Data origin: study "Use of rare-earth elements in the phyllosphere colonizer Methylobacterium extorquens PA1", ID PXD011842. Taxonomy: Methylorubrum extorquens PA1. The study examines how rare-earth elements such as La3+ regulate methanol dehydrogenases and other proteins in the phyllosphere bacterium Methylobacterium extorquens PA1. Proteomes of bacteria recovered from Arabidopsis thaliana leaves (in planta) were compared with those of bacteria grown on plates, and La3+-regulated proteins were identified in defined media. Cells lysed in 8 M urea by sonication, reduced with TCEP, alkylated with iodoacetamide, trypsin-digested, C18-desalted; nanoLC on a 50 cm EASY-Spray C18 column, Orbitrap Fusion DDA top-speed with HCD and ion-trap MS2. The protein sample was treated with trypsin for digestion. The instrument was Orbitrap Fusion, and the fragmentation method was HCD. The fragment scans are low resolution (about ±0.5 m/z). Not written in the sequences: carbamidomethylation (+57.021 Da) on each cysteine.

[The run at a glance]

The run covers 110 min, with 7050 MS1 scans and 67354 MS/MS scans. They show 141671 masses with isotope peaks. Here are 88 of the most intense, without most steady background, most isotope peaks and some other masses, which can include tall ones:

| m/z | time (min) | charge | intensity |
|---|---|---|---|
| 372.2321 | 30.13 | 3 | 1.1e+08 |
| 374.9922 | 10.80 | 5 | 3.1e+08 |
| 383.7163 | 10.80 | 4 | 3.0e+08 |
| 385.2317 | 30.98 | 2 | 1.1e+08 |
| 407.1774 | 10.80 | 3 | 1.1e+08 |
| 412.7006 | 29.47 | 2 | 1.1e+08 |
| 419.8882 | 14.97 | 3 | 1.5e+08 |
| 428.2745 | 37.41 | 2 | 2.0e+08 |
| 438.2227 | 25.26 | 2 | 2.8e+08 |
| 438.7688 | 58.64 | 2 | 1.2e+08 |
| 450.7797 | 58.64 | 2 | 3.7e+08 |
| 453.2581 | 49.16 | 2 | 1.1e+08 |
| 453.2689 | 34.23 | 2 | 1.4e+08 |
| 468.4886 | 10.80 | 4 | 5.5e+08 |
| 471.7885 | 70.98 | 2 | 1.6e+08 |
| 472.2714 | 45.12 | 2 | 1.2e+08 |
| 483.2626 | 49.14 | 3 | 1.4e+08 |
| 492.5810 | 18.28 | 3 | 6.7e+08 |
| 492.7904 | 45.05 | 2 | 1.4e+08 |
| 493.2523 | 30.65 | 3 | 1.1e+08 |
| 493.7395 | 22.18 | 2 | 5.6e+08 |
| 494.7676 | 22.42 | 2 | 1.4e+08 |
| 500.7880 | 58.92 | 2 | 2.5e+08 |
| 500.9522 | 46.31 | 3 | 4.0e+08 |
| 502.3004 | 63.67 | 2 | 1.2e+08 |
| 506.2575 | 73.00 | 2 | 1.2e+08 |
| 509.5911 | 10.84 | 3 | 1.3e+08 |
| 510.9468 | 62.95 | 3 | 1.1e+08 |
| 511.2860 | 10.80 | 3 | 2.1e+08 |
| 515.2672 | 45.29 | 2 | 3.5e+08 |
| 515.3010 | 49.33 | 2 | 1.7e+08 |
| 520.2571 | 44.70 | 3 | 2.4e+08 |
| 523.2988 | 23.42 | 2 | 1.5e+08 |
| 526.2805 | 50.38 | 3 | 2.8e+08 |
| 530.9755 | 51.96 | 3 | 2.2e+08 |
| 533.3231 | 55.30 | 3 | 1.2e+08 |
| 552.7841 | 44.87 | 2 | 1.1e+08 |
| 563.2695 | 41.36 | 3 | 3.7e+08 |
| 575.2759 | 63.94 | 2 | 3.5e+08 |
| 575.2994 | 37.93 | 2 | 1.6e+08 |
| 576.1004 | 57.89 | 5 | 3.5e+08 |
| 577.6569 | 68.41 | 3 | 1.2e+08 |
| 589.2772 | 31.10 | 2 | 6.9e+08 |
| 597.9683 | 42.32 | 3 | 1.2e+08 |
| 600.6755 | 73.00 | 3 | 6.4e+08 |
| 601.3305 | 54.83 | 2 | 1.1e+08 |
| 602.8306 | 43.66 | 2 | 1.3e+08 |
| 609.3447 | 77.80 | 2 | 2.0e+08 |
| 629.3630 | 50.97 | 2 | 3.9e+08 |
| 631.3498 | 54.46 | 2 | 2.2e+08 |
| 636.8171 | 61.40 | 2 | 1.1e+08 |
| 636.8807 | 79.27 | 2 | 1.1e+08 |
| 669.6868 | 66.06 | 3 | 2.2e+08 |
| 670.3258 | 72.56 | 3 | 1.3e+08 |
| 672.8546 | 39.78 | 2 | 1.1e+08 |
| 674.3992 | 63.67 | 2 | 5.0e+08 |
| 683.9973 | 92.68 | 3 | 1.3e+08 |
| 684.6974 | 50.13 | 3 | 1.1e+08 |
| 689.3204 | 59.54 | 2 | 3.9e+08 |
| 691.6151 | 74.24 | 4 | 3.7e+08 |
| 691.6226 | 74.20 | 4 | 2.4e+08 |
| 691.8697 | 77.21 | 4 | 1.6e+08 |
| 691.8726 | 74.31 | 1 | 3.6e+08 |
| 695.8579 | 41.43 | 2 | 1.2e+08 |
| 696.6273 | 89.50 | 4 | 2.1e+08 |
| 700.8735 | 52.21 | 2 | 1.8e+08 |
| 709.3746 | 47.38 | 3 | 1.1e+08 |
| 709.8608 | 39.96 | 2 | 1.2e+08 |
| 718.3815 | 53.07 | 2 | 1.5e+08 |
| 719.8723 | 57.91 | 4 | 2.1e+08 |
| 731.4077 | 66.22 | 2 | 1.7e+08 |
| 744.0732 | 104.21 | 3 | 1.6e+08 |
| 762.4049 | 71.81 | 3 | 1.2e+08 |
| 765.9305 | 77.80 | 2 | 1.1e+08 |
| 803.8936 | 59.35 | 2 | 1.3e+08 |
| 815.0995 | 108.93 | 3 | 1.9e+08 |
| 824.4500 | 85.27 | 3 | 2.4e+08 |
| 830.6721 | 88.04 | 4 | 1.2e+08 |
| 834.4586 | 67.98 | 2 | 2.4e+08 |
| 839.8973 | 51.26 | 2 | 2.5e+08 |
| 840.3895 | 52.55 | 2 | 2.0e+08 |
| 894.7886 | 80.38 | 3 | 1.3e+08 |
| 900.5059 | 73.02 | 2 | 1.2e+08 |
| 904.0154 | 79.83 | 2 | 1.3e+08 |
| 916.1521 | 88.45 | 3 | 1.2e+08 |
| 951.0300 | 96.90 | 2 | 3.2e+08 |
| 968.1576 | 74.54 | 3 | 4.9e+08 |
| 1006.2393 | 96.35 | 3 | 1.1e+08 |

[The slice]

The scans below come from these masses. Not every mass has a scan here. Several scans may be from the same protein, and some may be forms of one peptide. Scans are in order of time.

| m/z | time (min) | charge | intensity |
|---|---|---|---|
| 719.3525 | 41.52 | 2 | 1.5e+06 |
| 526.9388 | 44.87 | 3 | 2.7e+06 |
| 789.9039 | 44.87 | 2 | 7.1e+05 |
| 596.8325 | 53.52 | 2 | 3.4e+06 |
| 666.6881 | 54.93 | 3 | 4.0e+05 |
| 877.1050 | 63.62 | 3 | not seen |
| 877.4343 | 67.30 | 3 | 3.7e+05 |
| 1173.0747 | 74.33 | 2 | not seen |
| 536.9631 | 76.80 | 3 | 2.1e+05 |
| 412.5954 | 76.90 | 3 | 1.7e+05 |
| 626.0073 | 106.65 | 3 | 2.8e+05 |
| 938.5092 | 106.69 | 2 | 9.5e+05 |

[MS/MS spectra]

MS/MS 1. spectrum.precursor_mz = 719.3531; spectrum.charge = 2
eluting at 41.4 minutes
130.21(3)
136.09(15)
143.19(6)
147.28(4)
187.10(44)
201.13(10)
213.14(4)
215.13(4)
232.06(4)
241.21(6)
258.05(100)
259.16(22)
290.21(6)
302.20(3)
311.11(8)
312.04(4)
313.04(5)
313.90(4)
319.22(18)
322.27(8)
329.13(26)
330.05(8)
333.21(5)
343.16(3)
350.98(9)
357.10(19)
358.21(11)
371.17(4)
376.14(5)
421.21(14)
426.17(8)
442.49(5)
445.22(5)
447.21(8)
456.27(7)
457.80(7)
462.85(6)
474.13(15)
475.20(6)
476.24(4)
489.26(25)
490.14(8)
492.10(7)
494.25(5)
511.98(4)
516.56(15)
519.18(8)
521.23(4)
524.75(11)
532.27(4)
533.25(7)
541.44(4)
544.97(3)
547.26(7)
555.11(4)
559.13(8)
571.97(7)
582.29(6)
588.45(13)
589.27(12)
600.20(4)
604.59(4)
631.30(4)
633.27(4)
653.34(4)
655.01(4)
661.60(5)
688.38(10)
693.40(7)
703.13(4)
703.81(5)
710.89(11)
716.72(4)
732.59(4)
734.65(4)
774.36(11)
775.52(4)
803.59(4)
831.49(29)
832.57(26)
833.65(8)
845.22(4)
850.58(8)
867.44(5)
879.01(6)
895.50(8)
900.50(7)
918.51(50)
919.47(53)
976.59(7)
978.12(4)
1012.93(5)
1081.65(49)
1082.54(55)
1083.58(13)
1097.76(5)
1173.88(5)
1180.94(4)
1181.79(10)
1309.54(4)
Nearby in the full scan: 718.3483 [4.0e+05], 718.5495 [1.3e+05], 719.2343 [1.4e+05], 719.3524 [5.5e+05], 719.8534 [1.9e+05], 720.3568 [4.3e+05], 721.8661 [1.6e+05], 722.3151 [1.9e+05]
Proposed peptides:
1. GEAVYSGGEVGISGR (99%)
Source protein: Large exoprotein involved in heme utilization or adhesion (BK022_13310, A0A1S1P5E8, Methylorubrum extorquens)
Marked peaks: 136.09 is imm(Y), 187.10 is b2, 215.13 is y2-NH3, 232.06 is y2, 258.05 is b3, 302.20 is y3-NH3, 319.22 is y3, 329.13 is a4, 357.10 is b4, 489.26 is y5, 490.14 is y5 isotope, 588.45 is y6, 774.36 is y8, 775.52 is y8 isotope, 831.49 is y9, 850.58 is b9, 900.50 is y10-H2O, 918.51 is y10, 1081.65 is y11

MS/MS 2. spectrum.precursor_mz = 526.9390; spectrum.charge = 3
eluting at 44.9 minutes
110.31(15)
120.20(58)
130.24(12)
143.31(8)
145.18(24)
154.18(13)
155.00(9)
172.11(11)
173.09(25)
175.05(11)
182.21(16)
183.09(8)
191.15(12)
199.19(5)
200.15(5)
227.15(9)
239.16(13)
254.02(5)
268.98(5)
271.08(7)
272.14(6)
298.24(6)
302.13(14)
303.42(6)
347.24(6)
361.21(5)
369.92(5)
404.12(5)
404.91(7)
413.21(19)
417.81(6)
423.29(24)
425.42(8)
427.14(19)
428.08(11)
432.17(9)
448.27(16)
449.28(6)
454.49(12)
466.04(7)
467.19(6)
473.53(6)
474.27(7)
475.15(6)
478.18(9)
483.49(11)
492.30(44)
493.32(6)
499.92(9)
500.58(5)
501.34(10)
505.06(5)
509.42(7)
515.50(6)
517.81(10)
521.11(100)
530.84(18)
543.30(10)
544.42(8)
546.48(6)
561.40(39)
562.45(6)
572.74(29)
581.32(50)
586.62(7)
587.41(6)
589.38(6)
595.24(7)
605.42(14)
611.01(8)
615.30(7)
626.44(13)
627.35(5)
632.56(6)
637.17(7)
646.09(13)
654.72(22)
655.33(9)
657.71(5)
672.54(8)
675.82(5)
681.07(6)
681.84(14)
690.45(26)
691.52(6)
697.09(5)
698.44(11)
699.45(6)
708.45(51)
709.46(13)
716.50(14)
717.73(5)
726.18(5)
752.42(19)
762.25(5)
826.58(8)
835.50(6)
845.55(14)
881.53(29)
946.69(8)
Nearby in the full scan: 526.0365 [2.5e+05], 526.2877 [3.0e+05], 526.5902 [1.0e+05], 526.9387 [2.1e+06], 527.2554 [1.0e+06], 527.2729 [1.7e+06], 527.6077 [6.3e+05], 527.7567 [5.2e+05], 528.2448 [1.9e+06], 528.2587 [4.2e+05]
Proposed peptides:
1. QAAFTNTHFLTATR (99%)
Source protein: Amino acid ABC transporter substrate-binding protein (BK022_20160, A0A1S1P2L0, Methylorubrum extorquens)
Marked peaks: 110.31 is imm(H), 120.20 is imm(F), 172.11 is a2, 175.05 is y1, 182.21 is b2-H2O, 271.08 is b3, 347.24 is y3, 423.29 is y7^2, 448.27 is y4, 449.28 is y4 isotope, 521.11 is precursor-H2O^3, 530.84 is y9^2, 543.30 is y5-H2O, 561.40 is y5, 562.45 is y5 isotope, 581.32 is y10^2, 615.30 is b6-H2O, 655.33 is y11^2, 690.45 is y12^2 or y6-H2O, 708.45 is y6, 709.46 is y6 isotope, 845.55 is y7, 946.69 is y8

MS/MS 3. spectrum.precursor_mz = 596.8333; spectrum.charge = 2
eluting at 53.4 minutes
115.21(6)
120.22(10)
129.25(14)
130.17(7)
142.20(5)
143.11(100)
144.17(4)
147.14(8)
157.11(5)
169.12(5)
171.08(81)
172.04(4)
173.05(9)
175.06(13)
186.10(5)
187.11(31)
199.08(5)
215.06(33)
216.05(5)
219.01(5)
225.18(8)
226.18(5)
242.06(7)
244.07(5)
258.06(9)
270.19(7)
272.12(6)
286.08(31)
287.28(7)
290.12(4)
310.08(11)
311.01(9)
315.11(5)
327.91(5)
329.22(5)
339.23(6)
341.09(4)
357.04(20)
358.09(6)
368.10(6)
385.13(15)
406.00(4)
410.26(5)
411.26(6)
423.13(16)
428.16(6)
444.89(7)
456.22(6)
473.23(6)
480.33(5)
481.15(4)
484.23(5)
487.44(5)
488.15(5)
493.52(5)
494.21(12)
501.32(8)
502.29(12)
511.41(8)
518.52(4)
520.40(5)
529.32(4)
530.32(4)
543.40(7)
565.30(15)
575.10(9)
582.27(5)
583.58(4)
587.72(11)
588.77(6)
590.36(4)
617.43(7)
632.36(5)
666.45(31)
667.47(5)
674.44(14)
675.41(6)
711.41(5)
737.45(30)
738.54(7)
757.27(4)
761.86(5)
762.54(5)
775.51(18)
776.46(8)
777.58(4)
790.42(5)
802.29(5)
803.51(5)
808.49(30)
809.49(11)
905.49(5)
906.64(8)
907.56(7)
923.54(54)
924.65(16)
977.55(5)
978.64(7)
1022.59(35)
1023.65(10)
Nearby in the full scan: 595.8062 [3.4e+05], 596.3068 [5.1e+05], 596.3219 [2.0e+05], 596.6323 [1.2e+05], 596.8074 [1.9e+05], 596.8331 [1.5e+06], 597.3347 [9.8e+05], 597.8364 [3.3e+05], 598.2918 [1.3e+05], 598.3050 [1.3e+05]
Proposed peptides:
1. AVVDAATAALYK (99%)
Source protein: Amino acid ABC transporter substrate-binding protein (BK022_20160, A0A1S1P2L0, Methylorubrum extorquens)
Marked peaks: 143.11 is a2, 147.14 is y1, 171.08 is b2, 242.06 is a3, 270.19 is b3, 310.08 is y2, 357.04 is a4, 385.13 is b4, 423.13 is y3, 428.16 is a5, 456.22 is b5, 494.21 is y4, 565.30 is y5, 587.72 is precursor-H2O^2, 666.45 is y6, 667.47 is y6 isotope, 737.45 is y7, 738.54 is y7 isotope, 790.42 is y8-H2O, 808.49 is y8, 809.49 is y8 isotope, 905.49 is y9-H2O, 923.54 is y9, 924.65 is y9 isotope, 1022.59 is y10, 1023.65 is y10 isotope

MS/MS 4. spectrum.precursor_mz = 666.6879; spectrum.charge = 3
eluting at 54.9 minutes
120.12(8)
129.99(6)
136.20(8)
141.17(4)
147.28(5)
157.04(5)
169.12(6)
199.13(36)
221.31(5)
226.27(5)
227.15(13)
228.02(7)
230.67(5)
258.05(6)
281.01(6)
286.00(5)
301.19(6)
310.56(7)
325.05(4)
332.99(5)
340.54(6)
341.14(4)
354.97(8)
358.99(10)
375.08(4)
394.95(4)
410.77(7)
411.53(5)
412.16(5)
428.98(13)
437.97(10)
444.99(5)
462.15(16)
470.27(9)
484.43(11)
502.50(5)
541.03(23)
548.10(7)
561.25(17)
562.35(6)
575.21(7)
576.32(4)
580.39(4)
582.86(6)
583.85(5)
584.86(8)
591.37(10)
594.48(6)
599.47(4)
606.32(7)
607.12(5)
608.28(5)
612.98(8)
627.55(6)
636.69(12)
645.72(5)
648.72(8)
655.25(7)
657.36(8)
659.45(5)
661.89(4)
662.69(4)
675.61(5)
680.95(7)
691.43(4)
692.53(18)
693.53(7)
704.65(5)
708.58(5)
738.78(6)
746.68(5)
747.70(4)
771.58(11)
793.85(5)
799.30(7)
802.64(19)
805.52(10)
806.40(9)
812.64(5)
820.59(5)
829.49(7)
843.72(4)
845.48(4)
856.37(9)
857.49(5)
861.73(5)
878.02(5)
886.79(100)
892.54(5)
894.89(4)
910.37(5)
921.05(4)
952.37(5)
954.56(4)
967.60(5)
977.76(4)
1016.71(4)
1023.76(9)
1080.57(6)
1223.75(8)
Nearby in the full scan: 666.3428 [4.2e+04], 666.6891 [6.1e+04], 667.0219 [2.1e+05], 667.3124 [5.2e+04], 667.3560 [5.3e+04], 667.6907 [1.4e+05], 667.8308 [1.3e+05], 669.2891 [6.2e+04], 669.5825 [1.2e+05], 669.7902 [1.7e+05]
Proposed peptides:
1. ILPAKDHAEAFLMVETGR (99%)
Source protein: Amino acid ABC transporter substrate-binding protein (BK022_20160, A0A1S1P2L0, Methylorubrum extorquens)
Marked peaks: 120.12 is imm(F), 199.13 is a2, 227.15 is b2, 462.15 is y4, 561.25 is y5, 562.35 is y5 isotope, 591.37 is y16^3, 680.95 is y12^2, 692.53 is y6, 693.53 is y6 isotope, 802.64 is y14^2, 805.52 is y7, 886.79 is y16^2, 1023.76 is y9, 1223.75 is y11

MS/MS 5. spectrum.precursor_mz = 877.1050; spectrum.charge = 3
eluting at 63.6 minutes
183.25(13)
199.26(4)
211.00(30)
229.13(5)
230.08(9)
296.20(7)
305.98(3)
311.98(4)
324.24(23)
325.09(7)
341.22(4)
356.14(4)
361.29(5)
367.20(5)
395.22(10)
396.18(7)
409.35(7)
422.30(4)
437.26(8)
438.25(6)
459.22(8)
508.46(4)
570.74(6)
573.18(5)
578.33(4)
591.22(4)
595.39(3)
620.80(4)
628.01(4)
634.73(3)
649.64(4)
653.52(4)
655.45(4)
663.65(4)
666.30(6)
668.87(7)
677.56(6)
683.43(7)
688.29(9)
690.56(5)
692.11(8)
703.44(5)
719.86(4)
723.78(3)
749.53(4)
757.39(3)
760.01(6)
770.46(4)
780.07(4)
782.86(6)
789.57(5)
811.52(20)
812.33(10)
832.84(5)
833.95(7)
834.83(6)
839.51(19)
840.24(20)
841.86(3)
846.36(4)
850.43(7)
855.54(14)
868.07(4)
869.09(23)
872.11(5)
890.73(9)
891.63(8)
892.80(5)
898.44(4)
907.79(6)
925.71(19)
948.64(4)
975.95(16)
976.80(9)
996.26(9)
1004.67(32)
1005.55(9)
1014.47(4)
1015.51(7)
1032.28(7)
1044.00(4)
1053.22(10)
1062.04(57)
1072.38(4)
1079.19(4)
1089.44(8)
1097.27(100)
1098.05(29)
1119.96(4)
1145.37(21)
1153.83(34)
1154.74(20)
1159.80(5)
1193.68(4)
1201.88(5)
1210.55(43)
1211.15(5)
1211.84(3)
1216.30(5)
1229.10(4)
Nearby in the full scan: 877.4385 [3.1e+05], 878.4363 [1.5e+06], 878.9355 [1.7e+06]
Proposed peptides:
1. IPLIANGTIDLECGSTTNNADRQR (90%)
Source protein: Amino acid ABC transporter substrate-binding protein (BK022_20160, A0A1S1P2L0, Methylorubrum extorquens)
Marked peaks: 183.25 is a2, 211.00 is b2, 230.08 is y3^2, 296.20 is a3, 324.24 is b3, 437.26 is b4, 459.22 is y3, 508.46 is b5, 811.52 is y14^2, 839.51 is y23^3, 855.54 is y7-H2O, 869.09 is y15^2, 925.71 is y16^2, 975.95 is y17^2, 1004.67 is y18^2, 1097.27 is y20^2, 1153.83 is y21^2, 1210.55 is y22^2

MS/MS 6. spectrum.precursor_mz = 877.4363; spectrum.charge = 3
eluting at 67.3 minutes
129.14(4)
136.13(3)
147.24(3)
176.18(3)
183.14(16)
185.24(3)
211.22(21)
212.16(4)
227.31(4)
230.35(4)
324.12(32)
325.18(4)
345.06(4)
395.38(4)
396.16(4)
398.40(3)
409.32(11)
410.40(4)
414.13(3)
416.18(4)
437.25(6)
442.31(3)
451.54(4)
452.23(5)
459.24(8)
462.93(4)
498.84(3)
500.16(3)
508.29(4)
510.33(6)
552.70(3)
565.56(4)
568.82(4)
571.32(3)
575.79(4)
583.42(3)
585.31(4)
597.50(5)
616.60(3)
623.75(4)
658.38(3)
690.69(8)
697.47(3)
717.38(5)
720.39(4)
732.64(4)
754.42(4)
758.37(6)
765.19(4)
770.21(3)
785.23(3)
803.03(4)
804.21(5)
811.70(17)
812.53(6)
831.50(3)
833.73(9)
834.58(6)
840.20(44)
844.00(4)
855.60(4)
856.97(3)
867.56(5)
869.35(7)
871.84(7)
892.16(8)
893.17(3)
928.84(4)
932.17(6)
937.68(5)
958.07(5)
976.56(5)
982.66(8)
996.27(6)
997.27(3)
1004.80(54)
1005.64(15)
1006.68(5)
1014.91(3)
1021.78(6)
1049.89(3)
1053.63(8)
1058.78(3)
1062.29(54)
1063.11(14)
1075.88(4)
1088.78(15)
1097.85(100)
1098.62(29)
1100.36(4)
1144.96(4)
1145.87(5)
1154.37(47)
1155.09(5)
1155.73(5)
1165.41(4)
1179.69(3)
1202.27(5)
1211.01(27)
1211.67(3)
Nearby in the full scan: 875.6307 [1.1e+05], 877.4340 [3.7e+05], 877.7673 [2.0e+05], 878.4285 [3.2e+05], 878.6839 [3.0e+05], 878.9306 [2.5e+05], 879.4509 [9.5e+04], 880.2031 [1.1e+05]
Proposed peptides:
1. IPLIANGTIDLECGSTTNN[Deamidated]ADRQR (45%)
2. IPLIANGTIDLECGSTTN[Deamidated]NADRQR (30%)
3. IPLIAN[Deamidated]GTIDLECGSTTNNADRQR (10%)
Same sequence; the site is what is uncertain.
Source protein: Amino acid ABC transporter substrate-binding protein (BK022_20160, A0A1S1P2L0, Methylorubrum extorquens)
Marked peaks (best match): 183.14 is a2, 211.22 is b2, 324.12 is b3, 409.32 is a4, 437.25 is b4, 459.24 is y3, 508.29 is b5, 690.69 is y12^2, 811.70 is y14^2, 833.73 is y23-H2O^3, 840.20 is y23^3, 1004.80 is y18^2, 1062.29 is y19^2, 1088.78 is y20-H2O^2 or y20-NH3^2, 1097.85 is y20^2, 1154.37 is y21^2, 1211.01 is y22^2

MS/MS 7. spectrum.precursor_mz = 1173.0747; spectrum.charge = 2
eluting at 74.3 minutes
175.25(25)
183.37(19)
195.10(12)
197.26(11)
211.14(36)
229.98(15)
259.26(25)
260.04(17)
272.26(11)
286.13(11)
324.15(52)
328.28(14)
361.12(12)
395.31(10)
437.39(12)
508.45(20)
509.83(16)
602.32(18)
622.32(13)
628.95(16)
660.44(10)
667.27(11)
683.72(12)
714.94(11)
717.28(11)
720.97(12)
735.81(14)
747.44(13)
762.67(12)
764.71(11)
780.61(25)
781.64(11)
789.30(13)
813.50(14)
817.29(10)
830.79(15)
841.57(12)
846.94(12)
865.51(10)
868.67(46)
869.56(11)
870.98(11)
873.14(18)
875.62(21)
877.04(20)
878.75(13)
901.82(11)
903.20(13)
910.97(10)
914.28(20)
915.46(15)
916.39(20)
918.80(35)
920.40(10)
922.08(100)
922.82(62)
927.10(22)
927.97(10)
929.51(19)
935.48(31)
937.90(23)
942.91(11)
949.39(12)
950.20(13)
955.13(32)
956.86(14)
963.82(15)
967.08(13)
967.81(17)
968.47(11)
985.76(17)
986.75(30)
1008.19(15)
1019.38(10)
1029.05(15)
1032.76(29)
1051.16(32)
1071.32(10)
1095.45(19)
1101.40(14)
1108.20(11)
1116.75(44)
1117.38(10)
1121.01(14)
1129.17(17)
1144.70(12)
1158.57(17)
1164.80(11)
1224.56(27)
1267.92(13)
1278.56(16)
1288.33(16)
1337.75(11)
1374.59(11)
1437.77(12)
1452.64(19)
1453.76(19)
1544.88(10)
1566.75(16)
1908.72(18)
Against scan 5, this peptide measures about 284.16 Da lighter. The peaks in common include that scan's b2, b3, b4 and b5. Shifted by that mass, divided by the ion's charge: scan 5's y3 to 175.25 (y1 here), y20^2 to 955.13 (y18^2 here).
Proposed peptides:
1. IPLIANGTIDLECGSTTNNADR (99%)
Source protein: Amino acid ABC transporter substrate-binding protein (BK022_20160, A0A1S1P2L0, Methylorubrum extorquens)
Marked peaks: 175.25 is y1, 183.37 is a2, 211.14 is b2, 272.26 is y2-H2O, 324.15 is b3, 361.12 is y3, 437.39 is b4, 508.45 is b5, 622.32 is b6, 780.61 is b8, 781.64 is b8 isotope, 865.51 is a9, 875.62 is b9-H2O, 935.48 is y9, 955.13 is y18^2, 1095.45 is y10, 1116.75 is y21^2, 1224.56 is y11, 1337.75 is y12, 1452.64 is y13, 1453.76 is y13 isotope, 1908.72 is y18

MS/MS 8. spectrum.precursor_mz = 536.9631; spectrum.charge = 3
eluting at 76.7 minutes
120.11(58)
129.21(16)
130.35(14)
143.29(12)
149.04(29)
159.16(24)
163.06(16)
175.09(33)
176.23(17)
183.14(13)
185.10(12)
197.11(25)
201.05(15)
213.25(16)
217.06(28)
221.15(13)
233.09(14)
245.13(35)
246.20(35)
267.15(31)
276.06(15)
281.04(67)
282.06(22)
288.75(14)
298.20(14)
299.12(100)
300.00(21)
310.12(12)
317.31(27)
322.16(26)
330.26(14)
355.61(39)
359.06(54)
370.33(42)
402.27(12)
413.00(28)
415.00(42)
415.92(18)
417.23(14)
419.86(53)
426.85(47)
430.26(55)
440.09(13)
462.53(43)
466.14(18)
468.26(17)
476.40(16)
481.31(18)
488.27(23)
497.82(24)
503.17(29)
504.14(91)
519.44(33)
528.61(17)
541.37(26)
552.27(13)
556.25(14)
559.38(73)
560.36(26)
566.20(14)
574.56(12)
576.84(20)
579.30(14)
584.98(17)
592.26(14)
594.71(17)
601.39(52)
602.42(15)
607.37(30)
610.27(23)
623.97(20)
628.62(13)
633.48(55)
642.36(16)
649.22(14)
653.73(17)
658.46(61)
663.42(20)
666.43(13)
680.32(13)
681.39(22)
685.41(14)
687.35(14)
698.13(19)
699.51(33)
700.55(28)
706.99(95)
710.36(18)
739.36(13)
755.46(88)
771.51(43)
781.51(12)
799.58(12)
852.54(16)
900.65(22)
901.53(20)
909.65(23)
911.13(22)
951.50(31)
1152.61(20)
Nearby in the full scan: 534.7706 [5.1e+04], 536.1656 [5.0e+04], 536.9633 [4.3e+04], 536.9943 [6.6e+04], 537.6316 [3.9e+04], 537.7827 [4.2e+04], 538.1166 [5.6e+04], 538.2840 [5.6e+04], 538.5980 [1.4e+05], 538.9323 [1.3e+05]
Proposed peptides:
1. VPFLDHELVELAAR (99%)
Source protein: asparagine synthase (glutamine-hydrolyzing) (BK022_23955, A0A1S1P0G5, Methylorubrum extorquens)
Marked peaks: 120.11 is imm(F), 159.16 is y3^2, 175.09 is y1, 197.11 is b2, 246.20 is y2, 299.12 is y3-H2O, 317.31 is y3, 419.86 is b7^2, 430.26 is y4, 476.40 is b8^2, 504.14 is y13^3, 519.44 is y9^2, 541.37 is y5-H2O, 559.38 is y5, 560.36 is y5 isotope, 576.84 is y10^2, 633.48 is y11^2, 658.46 is y6, 681.39 is a6, 706.99 is y12^2, 755.46 is y13^2, 771.51 is y7, 900.65 is y8, 951.50 is b8, 1152.61 is y10

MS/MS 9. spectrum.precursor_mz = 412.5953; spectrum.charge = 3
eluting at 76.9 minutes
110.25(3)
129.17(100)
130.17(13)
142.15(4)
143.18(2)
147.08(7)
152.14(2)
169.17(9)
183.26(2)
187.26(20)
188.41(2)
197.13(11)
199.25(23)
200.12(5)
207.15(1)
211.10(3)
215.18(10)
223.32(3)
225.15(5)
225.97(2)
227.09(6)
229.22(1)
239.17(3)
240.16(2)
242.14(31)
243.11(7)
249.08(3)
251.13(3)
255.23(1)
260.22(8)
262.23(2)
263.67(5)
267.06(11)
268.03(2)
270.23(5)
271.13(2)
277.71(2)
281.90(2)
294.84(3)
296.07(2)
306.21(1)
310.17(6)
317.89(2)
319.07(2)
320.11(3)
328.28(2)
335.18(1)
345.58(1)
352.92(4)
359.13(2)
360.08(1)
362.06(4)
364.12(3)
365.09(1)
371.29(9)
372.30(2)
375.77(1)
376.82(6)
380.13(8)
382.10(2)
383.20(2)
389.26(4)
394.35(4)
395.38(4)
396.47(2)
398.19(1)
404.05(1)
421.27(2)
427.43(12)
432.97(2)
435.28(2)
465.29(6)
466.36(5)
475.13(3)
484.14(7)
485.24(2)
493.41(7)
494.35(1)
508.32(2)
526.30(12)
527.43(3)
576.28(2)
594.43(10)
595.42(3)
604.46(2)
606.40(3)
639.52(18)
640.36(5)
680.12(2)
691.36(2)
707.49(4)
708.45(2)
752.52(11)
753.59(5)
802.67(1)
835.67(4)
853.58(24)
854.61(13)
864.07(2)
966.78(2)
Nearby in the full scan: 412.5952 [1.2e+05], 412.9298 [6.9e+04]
Proposed peptides: no confident match

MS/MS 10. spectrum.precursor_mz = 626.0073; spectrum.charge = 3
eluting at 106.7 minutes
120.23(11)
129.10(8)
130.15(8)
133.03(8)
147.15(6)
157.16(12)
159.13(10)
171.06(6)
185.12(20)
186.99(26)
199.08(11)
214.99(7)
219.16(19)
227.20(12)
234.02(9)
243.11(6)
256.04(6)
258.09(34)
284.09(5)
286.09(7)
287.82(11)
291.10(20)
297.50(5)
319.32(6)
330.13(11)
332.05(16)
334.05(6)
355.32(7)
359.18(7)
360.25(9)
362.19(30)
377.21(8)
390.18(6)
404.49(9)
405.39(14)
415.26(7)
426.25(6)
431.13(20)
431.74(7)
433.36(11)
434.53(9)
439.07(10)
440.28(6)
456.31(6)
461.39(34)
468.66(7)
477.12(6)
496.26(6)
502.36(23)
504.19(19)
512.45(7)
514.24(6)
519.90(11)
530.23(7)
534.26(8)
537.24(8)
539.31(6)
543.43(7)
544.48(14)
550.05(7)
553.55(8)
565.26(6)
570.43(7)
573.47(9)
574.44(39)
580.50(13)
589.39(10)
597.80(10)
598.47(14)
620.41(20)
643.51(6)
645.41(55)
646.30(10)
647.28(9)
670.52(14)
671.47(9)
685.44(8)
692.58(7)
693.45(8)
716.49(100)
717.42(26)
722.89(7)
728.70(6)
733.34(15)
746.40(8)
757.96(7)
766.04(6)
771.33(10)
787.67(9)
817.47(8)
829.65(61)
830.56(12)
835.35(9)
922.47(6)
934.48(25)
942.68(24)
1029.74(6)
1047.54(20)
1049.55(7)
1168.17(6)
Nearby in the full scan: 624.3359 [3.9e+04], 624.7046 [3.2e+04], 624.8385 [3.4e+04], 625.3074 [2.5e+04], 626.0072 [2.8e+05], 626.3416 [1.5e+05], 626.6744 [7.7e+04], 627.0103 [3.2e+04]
Proposed peptides:
1. ADAFVTDDVLLAALVAGSK (99%)
Source protein: Amino acid ABC transporter substrate-binding protein (BK022_20160, A0A1S1P2L0, Methylorubrum extorquens)
Marked peaks: 120.23 is imm(F), 129.10 is y1-H2O, 147.15 is y1, 159.13 is a2, 186.99 is b2, 234.02 is y2, 258.09 is b3, 287.82 is y6^2, 291.10 is y3, 362.19 is y4, 377.21 is a4, 405.39 is b4, 415.26 is y9^2, 461.39 is y5, 504.19 is b5, 574.44 is y6, 620.41 is precursor-H2O^3, 645.41 is y7, 646.30 is y7 isotope, 716.49 is y8, 717.42 is y8 isotope, 757.96 is b15^2, 817.47 is b8-H2O, 829.65 is y9, 830.56 is y9 isotope, 835.35 is b8, 934.48 is b9, 942.68 is y10, 1047.54 is b10

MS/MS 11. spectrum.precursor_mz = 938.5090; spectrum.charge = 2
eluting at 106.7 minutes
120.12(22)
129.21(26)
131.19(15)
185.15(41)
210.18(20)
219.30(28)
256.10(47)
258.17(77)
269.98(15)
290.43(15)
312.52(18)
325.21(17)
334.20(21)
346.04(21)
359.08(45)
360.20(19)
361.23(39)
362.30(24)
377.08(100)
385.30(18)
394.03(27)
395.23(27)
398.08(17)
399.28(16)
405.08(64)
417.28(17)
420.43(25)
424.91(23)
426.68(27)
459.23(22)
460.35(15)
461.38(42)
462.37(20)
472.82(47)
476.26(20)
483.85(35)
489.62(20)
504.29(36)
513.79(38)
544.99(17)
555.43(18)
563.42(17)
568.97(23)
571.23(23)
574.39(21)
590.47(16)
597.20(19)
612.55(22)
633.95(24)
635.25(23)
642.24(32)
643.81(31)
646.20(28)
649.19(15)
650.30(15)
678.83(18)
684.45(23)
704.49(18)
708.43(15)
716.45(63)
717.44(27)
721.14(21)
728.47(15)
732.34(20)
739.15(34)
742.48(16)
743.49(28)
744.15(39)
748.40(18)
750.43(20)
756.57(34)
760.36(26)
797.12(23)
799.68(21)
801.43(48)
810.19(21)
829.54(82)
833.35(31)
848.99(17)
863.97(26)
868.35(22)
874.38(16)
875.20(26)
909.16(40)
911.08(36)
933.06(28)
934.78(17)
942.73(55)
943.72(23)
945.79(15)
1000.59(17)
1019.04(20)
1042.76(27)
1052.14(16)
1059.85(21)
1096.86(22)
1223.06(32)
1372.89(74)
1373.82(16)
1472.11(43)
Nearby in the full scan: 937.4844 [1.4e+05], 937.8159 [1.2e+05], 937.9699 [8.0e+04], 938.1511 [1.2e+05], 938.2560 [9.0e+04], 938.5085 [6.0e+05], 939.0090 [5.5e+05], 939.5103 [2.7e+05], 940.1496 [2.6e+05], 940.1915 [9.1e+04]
Same neutral mass as scan 10, in a different charge state and at about the same time. Shared peaks include that scan's b3, b4, b5, y5, y6, y8, y9 and y10.
Proposed peptides:
1. ADAFVTDDVLLAALVAGSK (99%)
Source protein: Amino acid ABC transporter substrate-binding protein (BK022_20160, A0A1S1P2L0, Methylorubrum extorquens)
Marked peaks: 120.12 is imm(F), 129.21 is y1-H2O, 258.17 is b3, 405.08 is b4, 461.38 is y5, 476.26 is a5, 504.29 is b5, 574.39 is y6, 716.45 is y8, 717.44 is y8 isotope, 810.19 is y16^2, 829.54 is y9, 942.73 is y10, 943.72 is y10 isotope, 1372.89 is y14, 1373.82 is y14 isotope, 1472.11 is y15

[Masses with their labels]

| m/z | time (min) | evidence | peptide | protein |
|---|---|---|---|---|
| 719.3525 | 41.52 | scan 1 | GEAVYSGGEVGISGR | Large exoprotein involved in heme utilization or adhesion (A0A1S1P5E8) |
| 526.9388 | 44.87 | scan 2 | QAAFTNTHFLTATR | Amino acid ABC transporter substrate-binding protein (A0A1S1P2L0) |
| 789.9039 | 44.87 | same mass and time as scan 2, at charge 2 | QAAFTNTHFLTATR | Amino acid ABC transporter substrate-binding protein (A0A1S1P2L0) |
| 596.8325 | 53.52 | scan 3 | AVVDAATAALYK | Amino acid ABC transporter substrate-binding protein (A0A1S1P2L0) |
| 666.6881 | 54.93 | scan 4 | ILPAKDHAEAFLMVETGR | Amino acid ABC transporter substrate-binding protein (A0A1S1P2L0) |
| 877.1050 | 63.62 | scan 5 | IPLIANGTIDLECGSTTNNADRQR | Amino acid ABC transporter substrate-binding protein (A0A1S1P2L0) |
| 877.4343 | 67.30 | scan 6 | IPLIANGTIDLECGSTTNN[Deamidated]ADRQR (site uncertain) | Amino acid ABC transporter substrate-binding protein (A0A1S1P2L0) |
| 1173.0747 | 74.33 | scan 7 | IPLIANGTIDLECGSTTNNADR | Amino acid ABC transporter substrate-binding protein (A0A1S1P2L0) |
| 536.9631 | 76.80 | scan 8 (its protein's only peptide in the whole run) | VPFLDHELVELAAR | asparagine synthase (glutamine-hydrolyzing) (A0A1S1P0G5) (rests on one peptide) |
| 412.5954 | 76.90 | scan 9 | unlabelled | - |
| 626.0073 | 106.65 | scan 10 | ADAFVTDDVLLAALVAGSK | Amino acid ABC transporter substrate-binding protein (A0A1S1P2L0) |
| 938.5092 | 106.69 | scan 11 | ADAFVTDDVLLAALVAGSK | Amino acid ABC transporter substrate-binding protein (A0A1S1P2L0) |

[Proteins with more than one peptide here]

- Scans 2, 3, 4, 5, 6, 7, 10 and 11: 6 peptides of Amino acid ABC transporter substrate-binding protein (BK022_20160, A0A1S1P2L0, Methylorubrum extorquens). These scans cover residues 96-133, 178-214 and 245-256 of its 303 residues.